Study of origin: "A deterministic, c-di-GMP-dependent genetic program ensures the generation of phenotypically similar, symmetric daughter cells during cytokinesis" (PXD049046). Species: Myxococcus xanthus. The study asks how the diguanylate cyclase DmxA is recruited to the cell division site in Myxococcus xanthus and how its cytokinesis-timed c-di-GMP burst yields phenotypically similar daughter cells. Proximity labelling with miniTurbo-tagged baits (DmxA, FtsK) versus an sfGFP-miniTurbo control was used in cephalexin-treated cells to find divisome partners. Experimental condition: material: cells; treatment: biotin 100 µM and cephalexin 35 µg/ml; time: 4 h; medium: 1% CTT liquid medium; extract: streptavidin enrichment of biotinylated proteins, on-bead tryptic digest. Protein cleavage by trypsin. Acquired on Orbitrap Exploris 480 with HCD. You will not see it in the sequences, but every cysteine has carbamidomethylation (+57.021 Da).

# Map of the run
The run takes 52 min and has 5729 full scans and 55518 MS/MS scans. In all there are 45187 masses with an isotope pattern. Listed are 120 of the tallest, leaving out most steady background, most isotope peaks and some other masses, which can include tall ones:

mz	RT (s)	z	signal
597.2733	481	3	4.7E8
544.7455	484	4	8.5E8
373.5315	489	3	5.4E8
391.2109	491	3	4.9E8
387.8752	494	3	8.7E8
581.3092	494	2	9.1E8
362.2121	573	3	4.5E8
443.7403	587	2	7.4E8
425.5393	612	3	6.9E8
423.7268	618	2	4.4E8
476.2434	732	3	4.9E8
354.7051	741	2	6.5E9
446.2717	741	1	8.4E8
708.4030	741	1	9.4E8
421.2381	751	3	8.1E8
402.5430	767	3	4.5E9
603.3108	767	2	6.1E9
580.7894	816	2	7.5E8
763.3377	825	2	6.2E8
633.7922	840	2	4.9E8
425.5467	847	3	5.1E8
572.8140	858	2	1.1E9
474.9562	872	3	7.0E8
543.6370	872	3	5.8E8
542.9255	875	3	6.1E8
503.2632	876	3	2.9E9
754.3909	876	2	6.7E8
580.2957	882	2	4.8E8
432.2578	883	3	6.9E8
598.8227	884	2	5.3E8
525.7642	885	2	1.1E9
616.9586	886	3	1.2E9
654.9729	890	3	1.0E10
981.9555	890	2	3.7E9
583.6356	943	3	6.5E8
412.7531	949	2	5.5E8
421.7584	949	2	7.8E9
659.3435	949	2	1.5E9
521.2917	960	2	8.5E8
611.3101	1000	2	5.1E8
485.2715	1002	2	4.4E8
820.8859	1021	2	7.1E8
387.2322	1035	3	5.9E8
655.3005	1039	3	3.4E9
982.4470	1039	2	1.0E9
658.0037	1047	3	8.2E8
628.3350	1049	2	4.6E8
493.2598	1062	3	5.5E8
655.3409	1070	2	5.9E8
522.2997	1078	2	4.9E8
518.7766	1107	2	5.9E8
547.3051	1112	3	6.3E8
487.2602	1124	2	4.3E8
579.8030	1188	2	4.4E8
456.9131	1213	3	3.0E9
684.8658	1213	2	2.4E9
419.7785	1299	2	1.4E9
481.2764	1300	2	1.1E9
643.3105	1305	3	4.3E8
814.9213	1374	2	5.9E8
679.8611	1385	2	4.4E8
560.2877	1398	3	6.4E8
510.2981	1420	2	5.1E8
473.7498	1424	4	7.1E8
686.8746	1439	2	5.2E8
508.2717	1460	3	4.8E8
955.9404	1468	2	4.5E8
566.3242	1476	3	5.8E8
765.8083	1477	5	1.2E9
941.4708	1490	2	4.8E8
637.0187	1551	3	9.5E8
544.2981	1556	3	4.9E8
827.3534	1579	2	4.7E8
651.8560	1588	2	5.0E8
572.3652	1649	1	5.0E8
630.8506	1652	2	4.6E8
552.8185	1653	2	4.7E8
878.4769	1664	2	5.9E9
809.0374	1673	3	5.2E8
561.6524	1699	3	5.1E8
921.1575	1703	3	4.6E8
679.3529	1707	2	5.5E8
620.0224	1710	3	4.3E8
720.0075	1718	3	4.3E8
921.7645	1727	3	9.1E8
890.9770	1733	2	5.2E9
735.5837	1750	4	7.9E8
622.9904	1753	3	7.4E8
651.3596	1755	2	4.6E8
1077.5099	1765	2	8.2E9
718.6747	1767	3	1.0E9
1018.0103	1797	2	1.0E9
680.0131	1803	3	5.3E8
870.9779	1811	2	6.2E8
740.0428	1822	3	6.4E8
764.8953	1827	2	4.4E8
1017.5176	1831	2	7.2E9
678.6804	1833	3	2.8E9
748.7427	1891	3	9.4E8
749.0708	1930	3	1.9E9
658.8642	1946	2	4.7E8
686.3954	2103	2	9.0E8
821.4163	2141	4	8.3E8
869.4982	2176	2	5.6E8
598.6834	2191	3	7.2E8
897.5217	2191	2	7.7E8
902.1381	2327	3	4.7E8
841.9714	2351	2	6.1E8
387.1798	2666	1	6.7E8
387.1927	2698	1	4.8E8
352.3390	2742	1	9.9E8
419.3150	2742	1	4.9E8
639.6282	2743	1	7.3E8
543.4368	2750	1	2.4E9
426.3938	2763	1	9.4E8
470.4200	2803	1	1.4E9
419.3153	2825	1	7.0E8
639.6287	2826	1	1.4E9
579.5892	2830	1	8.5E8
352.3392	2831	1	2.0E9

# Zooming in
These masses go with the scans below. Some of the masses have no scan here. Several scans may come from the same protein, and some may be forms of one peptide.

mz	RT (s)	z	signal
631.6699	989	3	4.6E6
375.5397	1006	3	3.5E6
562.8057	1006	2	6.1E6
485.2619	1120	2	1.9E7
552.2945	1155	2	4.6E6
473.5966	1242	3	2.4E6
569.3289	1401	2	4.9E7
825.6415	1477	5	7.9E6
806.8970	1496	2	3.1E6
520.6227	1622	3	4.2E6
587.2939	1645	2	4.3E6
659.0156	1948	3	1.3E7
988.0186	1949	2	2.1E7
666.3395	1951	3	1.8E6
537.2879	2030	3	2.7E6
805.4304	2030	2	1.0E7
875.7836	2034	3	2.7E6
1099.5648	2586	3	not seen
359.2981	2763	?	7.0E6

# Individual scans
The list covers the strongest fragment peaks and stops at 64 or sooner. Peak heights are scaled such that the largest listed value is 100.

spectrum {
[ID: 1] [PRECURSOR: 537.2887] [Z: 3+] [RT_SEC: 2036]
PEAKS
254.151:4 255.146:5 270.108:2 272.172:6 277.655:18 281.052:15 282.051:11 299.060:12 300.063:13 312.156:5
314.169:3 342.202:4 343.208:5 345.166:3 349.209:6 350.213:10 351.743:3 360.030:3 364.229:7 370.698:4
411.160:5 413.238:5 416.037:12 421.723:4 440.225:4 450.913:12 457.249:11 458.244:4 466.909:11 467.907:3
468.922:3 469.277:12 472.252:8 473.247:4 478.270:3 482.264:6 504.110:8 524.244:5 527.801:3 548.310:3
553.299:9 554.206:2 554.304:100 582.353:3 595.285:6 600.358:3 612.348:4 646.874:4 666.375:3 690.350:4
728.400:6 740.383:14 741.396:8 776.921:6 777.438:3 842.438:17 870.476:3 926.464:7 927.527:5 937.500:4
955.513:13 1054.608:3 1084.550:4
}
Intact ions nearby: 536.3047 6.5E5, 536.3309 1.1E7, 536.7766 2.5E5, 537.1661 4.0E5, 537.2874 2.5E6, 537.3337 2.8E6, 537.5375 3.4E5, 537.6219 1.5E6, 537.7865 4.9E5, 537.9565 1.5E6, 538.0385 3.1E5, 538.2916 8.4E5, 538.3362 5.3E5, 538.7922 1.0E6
Assignments:
  272.172 y2 +PR
  343.208 y3 +A
  457.249 y4 +N
  554.304 y5 +P
  277.655 y5++
  740.383 y6 +W
  370.698 y6++
  926.464 y7 +W
  1084.550 y9 +SA
  342.202 b3 +LVE
  413.238 b4 +A
  870.476 b8
  255.146 y2-NH3
  440.225 y4-NH3
  690.350 y12-H2O++
  666.375 b7-H2O
  314.169 int. EAL
Sequences that fit: {"LVEALSAWWPNAPR": "99%"}

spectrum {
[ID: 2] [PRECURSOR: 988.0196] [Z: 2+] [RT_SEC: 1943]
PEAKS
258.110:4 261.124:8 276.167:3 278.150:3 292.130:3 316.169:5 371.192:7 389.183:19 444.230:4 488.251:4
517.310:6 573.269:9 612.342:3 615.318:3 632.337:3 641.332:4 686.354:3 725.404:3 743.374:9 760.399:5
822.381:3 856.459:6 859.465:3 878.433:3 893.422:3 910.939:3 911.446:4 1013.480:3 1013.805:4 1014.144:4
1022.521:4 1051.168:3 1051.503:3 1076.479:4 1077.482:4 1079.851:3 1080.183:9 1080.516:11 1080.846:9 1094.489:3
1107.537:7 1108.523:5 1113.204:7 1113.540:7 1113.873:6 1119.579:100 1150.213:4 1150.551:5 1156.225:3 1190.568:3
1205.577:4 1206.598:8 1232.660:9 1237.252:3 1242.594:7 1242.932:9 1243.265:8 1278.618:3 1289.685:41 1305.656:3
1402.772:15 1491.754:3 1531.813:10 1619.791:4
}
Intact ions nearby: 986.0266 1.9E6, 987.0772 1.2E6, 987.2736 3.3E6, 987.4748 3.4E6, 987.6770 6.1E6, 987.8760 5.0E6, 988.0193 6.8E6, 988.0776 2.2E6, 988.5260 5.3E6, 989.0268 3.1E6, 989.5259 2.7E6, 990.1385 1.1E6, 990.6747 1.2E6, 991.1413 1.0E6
Assignments:
  276.167 y2 +TR
  517.310 y5 +AAV
  632.337 y6 +D
  760.399 y7 +Q
  859.465 y8 +V
  1022.521 y9 +Y
  1119.579 y10 +P
  1232.660 y11 +L
  1289.685 y12 +G
  1402.772 y13 +L
  1531.813 y14 +E
  316.169 b3 +MAL
  444.230 b4 +Q
  573.269 b5 +E
  686.354 b6 +L
  743.374 b7 +G
  856.459 b8 +L
  258.110 int. QE
  261.124 int. PY
  371.192 int. LQE
  488.251 int. PYVQ
Sequences that fit: {"MALQELGLPYVQDAAVTR": "99%"}

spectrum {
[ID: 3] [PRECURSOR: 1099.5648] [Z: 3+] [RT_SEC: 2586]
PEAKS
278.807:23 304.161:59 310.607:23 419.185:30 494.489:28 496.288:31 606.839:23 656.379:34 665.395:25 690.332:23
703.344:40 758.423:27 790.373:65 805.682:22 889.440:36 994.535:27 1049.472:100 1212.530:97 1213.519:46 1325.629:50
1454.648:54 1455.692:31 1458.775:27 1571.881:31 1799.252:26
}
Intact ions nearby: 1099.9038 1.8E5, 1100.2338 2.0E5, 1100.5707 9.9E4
Assignments:
  304.161 y2 +ER
  419.185 y3 +D
  703.344 y6 +NVA
  790.373 y7 +S
  889.440 y8 +V
  1049.472 y9 +C
  1212.530 y10 +Y
  1325.629 y11 +L
  1454.648 y12 +E
  1458.775 b14
  1571.881 b15 +I
  656.379 b13-H2O++
Sequences that fit: {"VAEVPVHLQAALTEIGTLELYCVSNVADER": "90%"}

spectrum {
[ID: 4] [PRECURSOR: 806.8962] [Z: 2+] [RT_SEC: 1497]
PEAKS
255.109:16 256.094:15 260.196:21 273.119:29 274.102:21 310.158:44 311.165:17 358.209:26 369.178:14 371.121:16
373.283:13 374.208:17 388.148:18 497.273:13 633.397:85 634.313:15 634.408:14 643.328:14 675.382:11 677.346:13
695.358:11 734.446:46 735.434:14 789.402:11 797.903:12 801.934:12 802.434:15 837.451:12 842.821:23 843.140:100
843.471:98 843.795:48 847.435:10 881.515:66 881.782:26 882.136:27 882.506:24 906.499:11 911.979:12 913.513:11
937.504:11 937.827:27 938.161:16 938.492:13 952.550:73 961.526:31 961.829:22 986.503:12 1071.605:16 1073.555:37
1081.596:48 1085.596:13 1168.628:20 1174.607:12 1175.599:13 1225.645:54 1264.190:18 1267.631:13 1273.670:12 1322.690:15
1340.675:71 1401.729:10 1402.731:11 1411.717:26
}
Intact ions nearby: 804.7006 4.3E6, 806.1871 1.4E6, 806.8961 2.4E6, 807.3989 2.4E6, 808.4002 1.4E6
Assignments:
  260.196 y2 +IK
  373.283 y3 +I
  633.397 y5 +PY
  734.446 y6 +T
  881.515 y7 +F
  952.550 y8 +A
  1081.596 y9 +E
  1168.628 y10 +S
  1225.645 y11 +G
  1340.675 y12 +D
  1411.717 y13 +A
  273.119 b3 +NSA
  388.148 b4 +D
  255.109 b3-H2O
  256.094 b3-NH3
  371.121 b4-NH3
  797.903 prec-H2O++
  274.102 int. SAD
  374.208 int. PYI
Sequences that fit: {"NSADGSEAFTPYIIK": "99%"}

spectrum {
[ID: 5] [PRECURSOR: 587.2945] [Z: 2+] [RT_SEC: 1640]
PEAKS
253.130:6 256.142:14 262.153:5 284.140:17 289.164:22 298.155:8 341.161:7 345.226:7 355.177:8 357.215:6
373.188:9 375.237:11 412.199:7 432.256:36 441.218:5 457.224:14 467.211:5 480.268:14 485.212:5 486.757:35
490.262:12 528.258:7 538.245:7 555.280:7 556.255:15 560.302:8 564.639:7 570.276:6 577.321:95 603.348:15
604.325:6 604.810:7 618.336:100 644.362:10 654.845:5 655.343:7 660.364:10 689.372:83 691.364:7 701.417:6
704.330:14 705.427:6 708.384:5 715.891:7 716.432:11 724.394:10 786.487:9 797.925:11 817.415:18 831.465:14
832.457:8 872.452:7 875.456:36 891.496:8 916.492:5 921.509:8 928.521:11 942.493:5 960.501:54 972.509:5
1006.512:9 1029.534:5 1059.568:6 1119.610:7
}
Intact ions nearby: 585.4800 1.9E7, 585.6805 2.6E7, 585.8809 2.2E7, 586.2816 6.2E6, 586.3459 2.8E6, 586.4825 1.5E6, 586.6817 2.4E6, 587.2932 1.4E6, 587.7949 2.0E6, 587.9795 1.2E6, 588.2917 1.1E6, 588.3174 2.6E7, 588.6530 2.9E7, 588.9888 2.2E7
Assignments:
  345.226 y3 +LGR
  432.256 y4 +S
  618.336 y5 +W
  689.372 y6 +A
  875.456 y7 +W
  972.509 y8 +P
  486.757 y8++
  1029.534 y9 +G
  485.212 b5
  556.255 b6 +A
  467.211 b5-H2O
  538.245 b6-H2O
  457.224 a5
  528.258 a6
  341.161 int. GPW
  355.177 int. PWA
  412.199 int. GPWA
Sequences that fit: {"SGGPWAWSLGR": "99%"}

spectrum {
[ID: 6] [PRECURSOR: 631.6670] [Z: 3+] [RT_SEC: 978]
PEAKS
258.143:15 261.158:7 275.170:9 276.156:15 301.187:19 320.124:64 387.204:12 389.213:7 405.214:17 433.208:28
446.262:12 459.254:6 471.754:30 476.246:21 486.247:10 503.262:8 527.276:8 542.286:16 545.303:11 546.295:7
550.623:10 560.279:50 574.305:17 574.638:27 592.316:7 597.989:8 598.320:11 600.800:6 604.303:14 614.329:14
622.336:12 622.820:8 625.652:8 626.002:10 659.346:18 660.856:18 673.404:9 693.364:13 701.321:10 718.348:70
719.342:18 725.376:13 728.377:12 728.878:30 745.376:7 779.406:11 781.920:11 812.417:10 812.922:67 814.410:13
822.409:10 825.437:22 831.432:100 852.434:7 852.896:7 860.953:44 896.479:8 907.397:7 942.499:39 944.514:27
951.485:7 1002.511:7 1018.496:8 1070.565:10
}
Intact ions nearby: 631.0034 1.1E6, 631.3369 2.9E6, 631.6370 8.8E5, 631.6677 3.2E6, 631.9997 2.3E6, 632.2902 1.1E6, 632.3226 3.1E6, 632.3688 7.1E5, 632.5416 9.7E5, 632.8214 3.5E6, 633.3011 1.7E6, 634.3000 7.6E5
Assignments:
  545.303 y5
  673.404 y6 +K
  942.499 y9 +PGD
  471.754 y9++
  1070.565 y10 +Q
  592.316 y11++ +L
  660.856 y12++ +H
  725.376 y13++ +E
  781.920 y14++ +L
  825.437 y15++ +S
  550.623 y15+++
  860.953 y16++ +A
  574.305 y16+++
  896.479 y17++ +A
  951.485 b9
  476.246 b9++
  831.432 b16++
  527.276 y10-NH3++
  852.434 y16-NH3++
  822.409 b16-H2O++
  625.652 prec-H2O+++
  626.002 prec-NH3+++
  574.638 y16+++ isotope
Sequences that fit: {"TAASLEHLQPGDKAELGR": "99%"}
Likely co-fragmented peptide: GDFIINQSNQK [z=2] - y2 275.170, b3 320.124, y3 389.213, b4 433.208, b5 546.295, y5 604.303, y6 718.348, y8 944.514

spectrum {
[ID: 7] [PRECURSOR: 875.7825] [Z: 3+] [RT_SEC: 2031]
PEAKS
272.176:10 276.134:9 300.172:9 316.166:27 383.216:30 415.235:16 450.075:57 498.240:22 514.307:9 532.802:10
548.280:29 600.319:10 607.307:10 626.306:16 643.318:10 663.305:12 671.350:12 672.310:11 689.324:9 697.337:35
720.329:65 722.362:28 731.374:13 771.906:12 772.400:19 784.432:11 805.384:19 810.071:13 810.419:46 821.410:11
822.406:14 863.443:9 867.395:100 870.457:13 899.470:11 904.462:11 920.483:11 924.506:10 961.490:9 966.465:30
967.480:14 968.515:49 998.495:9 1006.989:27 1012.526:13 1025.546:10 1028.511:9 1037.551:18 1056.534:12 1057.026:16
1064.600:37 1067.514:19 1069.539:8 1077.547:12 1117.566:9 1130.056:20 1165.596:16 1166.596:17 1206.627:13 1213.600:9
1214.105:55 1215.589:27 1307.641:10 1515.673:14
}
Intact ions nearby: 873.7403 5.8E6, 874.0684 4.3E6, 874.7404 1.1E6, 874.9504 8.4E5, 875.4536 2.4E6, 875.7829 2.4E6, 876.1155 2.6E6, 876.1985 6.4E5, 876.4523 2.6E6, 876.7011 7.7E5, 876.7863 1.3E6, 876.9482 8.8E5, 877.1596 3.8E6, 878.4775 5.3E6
Assignments:
  548.280 y5
  663.305 y6 +D
  720.329 y7 +G
  867.395 y8 +F
  966.465 y9 +V
  1067.514 y10 +T
  1515.673 y14
  1006.989 y19++
  1056.534 y20++ +V
  1130.056 y21++ +F
  1214.105 y23++ +PA
  514.307 b5
  1166.596 b23-H2O++
  316.166 int. PAF
  415.235 int. VPAF
  600.319 int. PAFVGQ
Sequences that fit: {"VVPAFVGQALKGEDFTVFGDGSQTR": "99%"}

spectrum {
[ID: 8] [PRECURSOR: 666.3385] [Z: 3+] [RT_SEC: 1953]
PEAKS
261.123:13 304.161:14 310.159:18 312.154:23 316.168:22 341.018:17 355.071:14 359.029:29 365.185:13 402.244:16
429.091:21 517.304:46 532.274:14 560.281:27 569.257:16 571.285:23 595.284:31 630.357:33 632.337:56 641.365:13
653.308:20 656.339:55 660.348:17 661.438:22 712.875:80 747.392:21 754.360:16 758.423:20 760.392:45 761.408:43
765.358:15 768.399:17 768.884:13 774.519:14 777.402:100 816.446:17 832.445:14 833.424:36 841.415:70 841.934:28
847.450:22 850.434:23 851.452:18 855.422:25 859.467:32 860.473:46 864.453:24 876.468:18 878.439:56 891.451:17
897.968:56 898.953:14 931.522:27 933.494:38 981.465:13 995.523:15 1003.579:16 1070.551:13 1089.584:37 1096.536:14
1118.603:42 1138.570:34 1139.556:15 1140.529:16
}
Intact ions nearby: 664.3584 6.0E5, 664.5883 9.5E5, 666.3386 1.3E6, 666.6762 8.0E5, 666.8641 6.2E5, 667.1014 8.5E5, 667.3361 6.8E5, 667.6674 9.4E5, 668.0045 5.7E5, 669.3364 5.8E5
Assignments: -
Sequences that fit: not identified

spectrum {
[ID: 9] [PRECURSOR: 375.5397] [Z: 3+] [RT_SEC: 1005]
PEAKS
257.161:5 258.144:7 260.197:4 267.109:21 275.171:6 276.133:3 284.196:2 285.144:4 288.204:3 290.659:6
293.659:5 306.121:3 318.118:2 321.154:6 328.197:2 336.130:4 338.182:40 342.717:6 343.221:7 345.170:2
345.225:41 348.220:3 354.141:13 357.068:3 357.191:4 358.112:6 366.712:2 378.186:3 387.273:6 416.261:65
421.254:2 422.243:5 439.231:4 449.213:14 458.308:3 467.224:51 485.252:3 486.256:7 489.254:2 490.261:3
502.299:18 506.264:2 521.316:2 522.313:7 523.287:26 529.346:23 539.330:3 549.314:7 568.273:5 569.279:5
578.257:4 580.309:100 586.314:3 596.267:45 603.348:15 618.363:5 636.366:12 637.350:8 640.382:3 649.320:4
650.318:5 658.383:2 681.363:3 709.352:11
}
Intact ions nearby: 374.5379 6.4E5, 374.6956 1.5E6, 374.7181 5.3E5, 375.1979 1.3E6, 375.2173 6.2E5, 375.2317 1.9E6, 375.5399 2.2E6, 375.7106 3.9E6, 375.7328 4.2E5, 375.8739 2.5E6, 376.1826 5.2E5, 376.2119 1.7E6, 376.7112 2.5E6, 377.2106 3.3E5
Assignments:
  345.225 y3 +VAR
  416.261 y4 +A
  529.346 y5 +L
  658.383 y6 +E
  267.109 b2 +HE
  354.141 b3 +S
  467.224 b4 +L
  596.267 b5 +E
  709.352 b6 +L
  328.197 y3-NH3
  640.382 y6-H2O
  336.130 b3-H2O
  449.213 b4-H2O
  578.257 b5-H2O
  439.231 a4
  568.273 a5
  284.196 int. LAV
Sequences that fit: {"HESLELAVAR": "99%"}

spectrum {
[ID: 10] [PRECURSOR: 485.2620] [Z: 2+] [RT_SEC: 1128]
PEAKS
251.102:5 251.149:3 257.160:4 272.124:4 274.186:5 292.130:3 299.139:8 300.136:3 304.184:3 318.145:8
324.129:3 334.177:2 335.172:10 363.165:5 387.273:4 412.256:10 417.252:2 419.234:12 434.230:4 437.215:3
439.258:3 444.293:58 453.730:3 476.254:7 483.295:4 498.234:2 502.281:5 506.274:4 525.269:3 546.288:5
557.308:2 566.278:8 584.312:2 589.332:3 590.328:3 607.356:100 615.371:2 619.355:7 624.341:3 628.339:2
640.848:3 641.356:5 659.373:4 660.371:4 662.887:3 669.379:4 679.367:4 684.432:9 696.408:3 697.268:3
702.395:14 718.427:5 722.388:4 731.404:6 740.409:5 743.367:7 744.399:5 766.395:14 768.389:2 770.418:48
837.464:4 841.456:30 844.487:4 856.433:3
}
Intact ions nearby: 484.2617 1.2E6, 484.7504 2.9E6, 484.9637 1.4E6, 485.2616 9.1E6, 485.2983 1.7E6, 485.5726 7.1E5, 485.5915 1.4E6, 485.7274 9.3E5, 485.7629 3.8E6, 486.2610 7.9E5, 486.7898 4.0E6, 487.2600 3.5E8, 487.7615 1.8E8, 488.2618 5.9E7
Assignments:
  274.186 y2 +VR
  387.273 y3 +L
  444.293 y4 +G
  607.356 y5 +Y
  304.184 y5++
  770.418 y6 +Y
  841.456 y7 +A
  363.165 b4
  257.160 y2-NH3
  590.328 y5-NH3
  335.172 a4
  476.254 prec-H2O++
  334.177 int. YGL
Sequences that fit: {"GAAYYGLVR": "99%"}
Likely co-fragmented peptide: SSLDAHLAAGLGSAGK [z=3] - y7 589.332, y8 660.371, y9 731.404, y10 844.487

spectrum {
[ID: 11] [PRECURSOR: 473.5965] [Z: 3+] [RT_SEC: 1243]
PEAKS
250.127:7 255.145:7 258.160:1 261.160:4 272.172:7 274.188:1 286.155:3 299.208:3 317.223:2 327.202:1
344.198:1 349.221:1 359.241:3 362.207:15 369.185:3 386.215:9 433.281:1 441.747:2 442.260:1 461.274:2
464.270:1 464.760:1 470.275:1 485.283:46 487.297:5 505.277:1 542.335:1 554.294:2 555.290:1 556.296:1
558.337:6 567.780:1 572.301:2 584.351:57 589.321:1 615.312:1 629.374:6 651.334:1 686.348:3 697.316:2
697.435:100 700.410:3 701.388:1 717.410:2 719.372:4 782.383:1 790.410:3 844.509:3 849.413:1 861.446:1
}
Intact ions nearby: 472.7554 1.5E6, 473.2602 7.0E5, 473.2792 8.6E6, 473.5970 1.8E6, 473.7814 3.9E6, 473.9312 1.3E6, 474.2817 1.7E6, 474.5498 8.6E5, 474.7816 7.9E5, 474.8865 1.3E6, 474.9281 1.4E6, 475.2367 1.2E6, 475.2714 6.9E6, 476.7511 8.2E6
Assignments:
  359.241 y3 +LAR
  487.297 y4 +Q
  558.337 y5 +A
  629.374 y6 +A
  700.410 y7 +A
  572.301 b6
  719.372 b7 +F
  790.410 b8 +A
  861.446 b9 +A
  470.275 y4-NH3
  554.294 b6-H2O
Sequences that fit: {"KIDGASFAAAQLAR": "90%"}
Likely co-fragmented peptide: TFLVVNPR [z=2] - y2 272.172, b3 362.207, y3 386.215, b4 461.274, y4 485.283, y5 584.351, y6 697.435, y7 844.509

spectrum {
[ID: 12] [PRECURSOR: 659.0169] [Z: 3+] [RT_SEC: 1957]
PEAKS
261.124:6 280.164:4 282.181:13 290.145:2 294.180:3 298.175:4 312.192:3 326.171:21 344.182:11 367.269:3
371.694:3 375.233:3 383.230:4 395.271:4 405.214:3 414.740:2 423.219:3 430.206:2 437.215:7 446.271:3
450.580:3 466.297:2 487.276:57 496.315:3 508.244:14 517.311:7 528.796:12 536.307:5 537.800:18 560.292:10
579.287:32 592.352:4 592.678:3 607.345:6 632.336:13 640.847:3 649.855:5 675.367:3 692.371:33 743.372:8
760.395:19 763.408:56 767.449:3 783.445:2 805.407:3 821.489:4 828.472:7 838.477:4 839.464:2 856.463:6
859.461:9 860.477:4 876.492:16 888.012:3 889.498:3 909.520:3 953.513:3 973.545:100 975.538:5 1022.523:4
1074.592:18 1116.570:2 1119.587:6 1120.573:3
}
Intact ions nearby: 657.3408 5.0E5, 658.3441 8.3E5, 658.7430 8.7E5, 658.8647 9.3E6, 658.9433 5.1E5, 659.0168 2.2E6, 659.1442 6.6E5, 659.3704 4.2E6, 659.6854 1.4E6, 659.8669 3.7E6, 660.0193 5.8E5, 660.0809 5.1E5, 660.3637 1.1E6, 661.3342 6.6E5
Same neutral mass as scan 2, in a different charge state and at about the same time. Recurring here: that scan's b7, b8, y5, y6, y7, y8, y9 and y10.
Assignments:
  375.233 y3 +VTR
  446.271 y4 +A
  517.311 y5 +A
  632.336 y6 +D
  760.395 y7 +Q
  859.461 y8 +V
  1022.523 y9 +Y
  1119.587 y10 +P
  560.292 y10++
  743.372 b7
  856.463 b8 +L
  953.513 b9 +P
  1116.570 b10 +Y
  371.694 y7-H2O++
Sequences that fit: {"MALQELGLPYVQDAAVTR": "99%"}
Likely co-fragmented peptide: ELTPLALAAFDR [z=2] - y2 290.145, b3 344.182, y3 437.215, y5 579.287, y6 692.371, y7 763.408, y8 876.492, y9 973.545, y10 1074.592

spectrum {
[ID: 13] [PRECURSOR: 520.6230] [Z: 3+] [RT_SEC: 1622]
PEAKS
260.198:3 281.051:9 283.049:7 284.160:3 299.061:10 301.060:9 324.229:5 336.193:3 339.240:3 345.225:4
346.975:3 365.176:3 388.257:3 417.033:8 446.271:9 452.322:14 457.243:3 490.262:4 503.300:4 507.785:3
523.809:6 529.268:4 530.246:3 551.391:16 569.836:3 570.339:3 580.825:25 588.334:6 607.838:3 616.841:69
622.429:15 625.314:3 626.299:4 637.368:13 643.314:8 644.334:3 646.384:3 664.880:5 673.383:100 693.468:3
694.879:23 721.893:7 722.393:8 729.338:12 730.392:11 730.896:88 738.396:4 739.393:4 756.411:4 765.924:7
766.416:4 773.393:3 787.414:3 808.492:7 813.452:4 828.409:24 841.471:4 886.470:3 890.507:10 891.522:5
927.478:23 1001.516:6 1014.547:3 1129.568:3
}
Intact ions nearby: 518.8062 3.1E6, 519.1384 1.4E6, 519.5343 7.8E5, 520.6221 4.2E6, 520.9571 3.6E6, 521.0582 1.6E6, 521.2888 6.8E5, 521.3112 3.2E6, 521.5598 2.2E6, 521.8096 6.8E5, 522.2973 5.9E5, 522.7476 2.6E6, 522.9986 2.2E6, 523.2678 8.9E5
Assignments:
  345.225 y3 +LGR
  446.271 y4 +T
  646.384 y6 +SL
  890.507 y8 +PF
  523.809 y9++ +R
  588.334 y10++ +E
  616.841 y11++ +G
  673.383 y12++ +L
  730.896 y13++ +D
  607.838 y11-H2O++
  721.893 y13-H2O++
  722.393 y13-H2O++ isotope
Sequences that fit: {"VDLGERPFSLTLGR": "99%"}

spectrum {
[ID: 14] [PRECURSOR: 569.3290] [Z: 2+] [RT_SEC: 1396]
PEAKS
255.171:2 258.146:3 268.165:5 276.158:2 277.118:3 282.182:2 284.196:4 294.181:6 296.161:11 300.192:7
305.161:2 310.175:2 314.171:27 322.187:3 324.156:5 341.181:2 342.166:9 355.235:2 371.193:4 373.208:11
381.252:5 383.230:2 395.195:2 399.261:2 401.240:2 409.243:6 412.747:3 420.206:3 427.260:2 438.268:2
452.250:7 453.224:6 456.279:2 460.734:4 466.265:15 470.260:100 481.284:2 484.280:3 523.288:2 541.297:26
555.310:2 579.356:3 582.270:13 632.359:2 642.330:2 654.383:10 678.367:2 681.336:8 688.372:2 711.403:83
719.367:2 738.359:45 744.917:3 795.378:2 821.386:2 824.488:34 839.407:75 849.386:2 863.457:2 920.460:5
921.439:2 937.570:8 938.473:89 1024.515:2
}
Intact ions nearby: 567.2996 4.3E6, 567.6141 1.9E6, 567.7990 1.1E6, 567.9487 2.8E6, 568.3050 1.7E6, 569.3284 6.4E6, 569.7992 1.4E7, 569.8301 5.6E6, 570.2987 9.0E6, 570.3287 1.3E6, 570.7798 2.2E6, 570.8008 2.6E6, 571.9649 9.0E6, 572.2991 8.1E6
Assignments:
  276.158 y2 +EK
  373.208 y3 +P
  470.260 y4 +P
  541.297 y5 +A
  654.383 y6 +L
  711.403 y7 +G
  824.488 y8 +L
  412.747 y8++
  937.570 y9 +L
  314.171 b3 +EAL
  484.280 b5 +LG
  258.146 y2-H2O
  452.250 y4-H2O
  523.288 y5-H2O
  296.161 b3-H2O
  409.243 b4-H2O
  466.265 b5-H2O
  579.356 b6-H2O
  456.279 a5
  282.182 int. LAP
  284.196 int. LLG
  324.156 int. PPE
  355.235 int. ALLG
  395.195 int. APPE
Sequences that fit: {"EALLGLAPPEK": "99%"}
Likely co-fragmented peptide: TVVTGVEMFR [z=2] - b3 300.192, y2 322.187, b4 401.240, y4 582.270, y5 681.336, y6 738.359, y7 839.407, y8 938.473

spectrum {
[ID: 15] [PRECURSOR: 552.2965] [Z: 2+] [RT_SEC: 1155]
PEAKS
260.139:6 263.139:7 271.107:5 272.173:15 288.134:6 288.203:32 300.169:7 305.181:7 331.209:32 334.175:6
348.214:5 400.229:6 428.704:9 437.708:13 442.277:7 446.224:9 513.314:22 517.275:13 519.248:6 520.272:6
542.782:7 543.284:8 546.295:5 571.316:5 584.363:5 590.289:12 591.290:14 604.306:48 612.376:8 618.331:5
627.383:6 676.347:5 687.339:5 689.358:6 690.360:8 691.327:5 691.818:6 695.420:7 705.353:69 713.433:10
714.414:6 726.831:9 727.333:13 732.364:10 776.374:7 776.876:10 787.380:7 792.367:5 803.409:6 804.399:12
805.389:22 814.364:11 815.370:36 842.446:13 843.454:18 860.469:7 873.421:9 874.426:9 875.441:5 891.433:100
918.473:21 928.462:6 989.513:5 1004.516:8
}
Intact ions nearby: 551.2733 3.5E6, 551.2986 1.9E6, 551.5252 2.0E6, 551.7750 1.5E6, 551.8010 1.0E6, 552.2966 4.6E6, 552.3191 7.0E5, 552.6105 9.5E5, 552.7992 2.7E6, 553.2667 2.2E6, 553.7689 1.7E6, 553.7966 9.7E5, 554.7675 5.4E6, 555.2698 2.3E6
Assignments:
  331.209 y3 +GVR
  517.275 y5 +AD
  604.306 y6 +S
  705.353 y7 +T
  891.433 y8 +W
  446.224 y8++
  1004.516 y9 +L
  687.339 y7-H2O
  873.421 y8-H2O
  437.708 y8-NH3++
  874.426 y8-H2O isotope
Sequences that fit: {"VLWTSADGVR": "99%"}

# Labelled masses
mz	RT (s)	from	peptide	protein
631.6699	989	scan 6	TAASLEHLQPGDKAELGR	Heat shock protein 70 family protein (Q1D1K0)
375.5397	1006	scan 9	HESLELAVAR	Heat shock protein 70 family protein (Q1D1K0)
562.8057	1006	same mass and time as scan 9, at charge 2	HESLELAVAR	Heat shock protein 70 family protein (Q1D1K0)
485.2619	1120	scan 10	GAAYYGLVR	Heat shock protein 70 family protein (Q1D1K0)
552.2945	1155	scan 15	VLWTSADGVR	2',3'-cyclic-nucleotide 2'-phosphodiesterase (Q1CYX8)
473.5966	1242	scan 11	KIDGASFAAAQLAR	Heat shock protein 70 family protein (Q1D1K0)
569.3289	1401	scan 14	EALLGLAPPEK	Heat shock protein 70 family protein (Q1D1K0)
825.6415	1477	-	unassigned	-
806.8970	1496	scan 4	NSADGSEAFTPYIIK	2',3'-cyclic-nucleotide 2'-phosphodiesterase (Q1CYX8)
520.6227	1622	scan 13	VDLGERPFSLTLGR	Heat shock protein 70 family protein (Q1D1K0)
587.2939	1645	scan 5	SGGPWAWSLGR	Heat shock protein 70 family protein (Q1D1K0)
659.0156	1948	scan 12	MALQELGLPYVQDAAVTR	Heat shock protein 70 family protein (Q1D1K0)
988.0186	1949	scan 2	MALQELGLPYVQDAAVTR	Heat shock protein 70 family protein (Q1D1K0)
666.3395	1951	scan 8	unassigned	-
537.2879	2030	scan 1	LVEALSAWWPNAPR	Heat shock protein 70 family protein (Q1D1K0)
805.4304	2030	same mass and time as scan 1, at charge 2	LVEALSAWWPNAPR	Heat shock protein 70 family protein (Q1D1K0)
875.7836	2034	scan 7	VVPAFVGQALKGEDFTVFGDGSQTR	Nucleotide sugar dehydratase (Q84FC3)
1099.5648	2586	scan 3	VAEVPVHLQAALTEIGTLELYCVSNVADER	Heat shock protein 70 family protein (Q1D1K0)
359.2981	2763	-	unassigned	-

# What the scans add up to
- Scans 1, 2, 3, 5, 6, 9, 10, 11, 12, 13 and 14: 10 peptides of Heat shock protein 70 family protein (MXAN_5323, Q1D1K0). These scans cover residues 292-302, 352-369, 418-431, 437-455, 499-512, 556-585, 779-796, 808-818 and 852-865 of its 925 residues.
- Scans 4 and 15: 2 peptides of 2',3'-cyclic-nucleotide 2'-phosphodiesterase (MXAN_6266, Q1CYX8). These scans cover residues 150-164 and 543-552 of its 602 residues.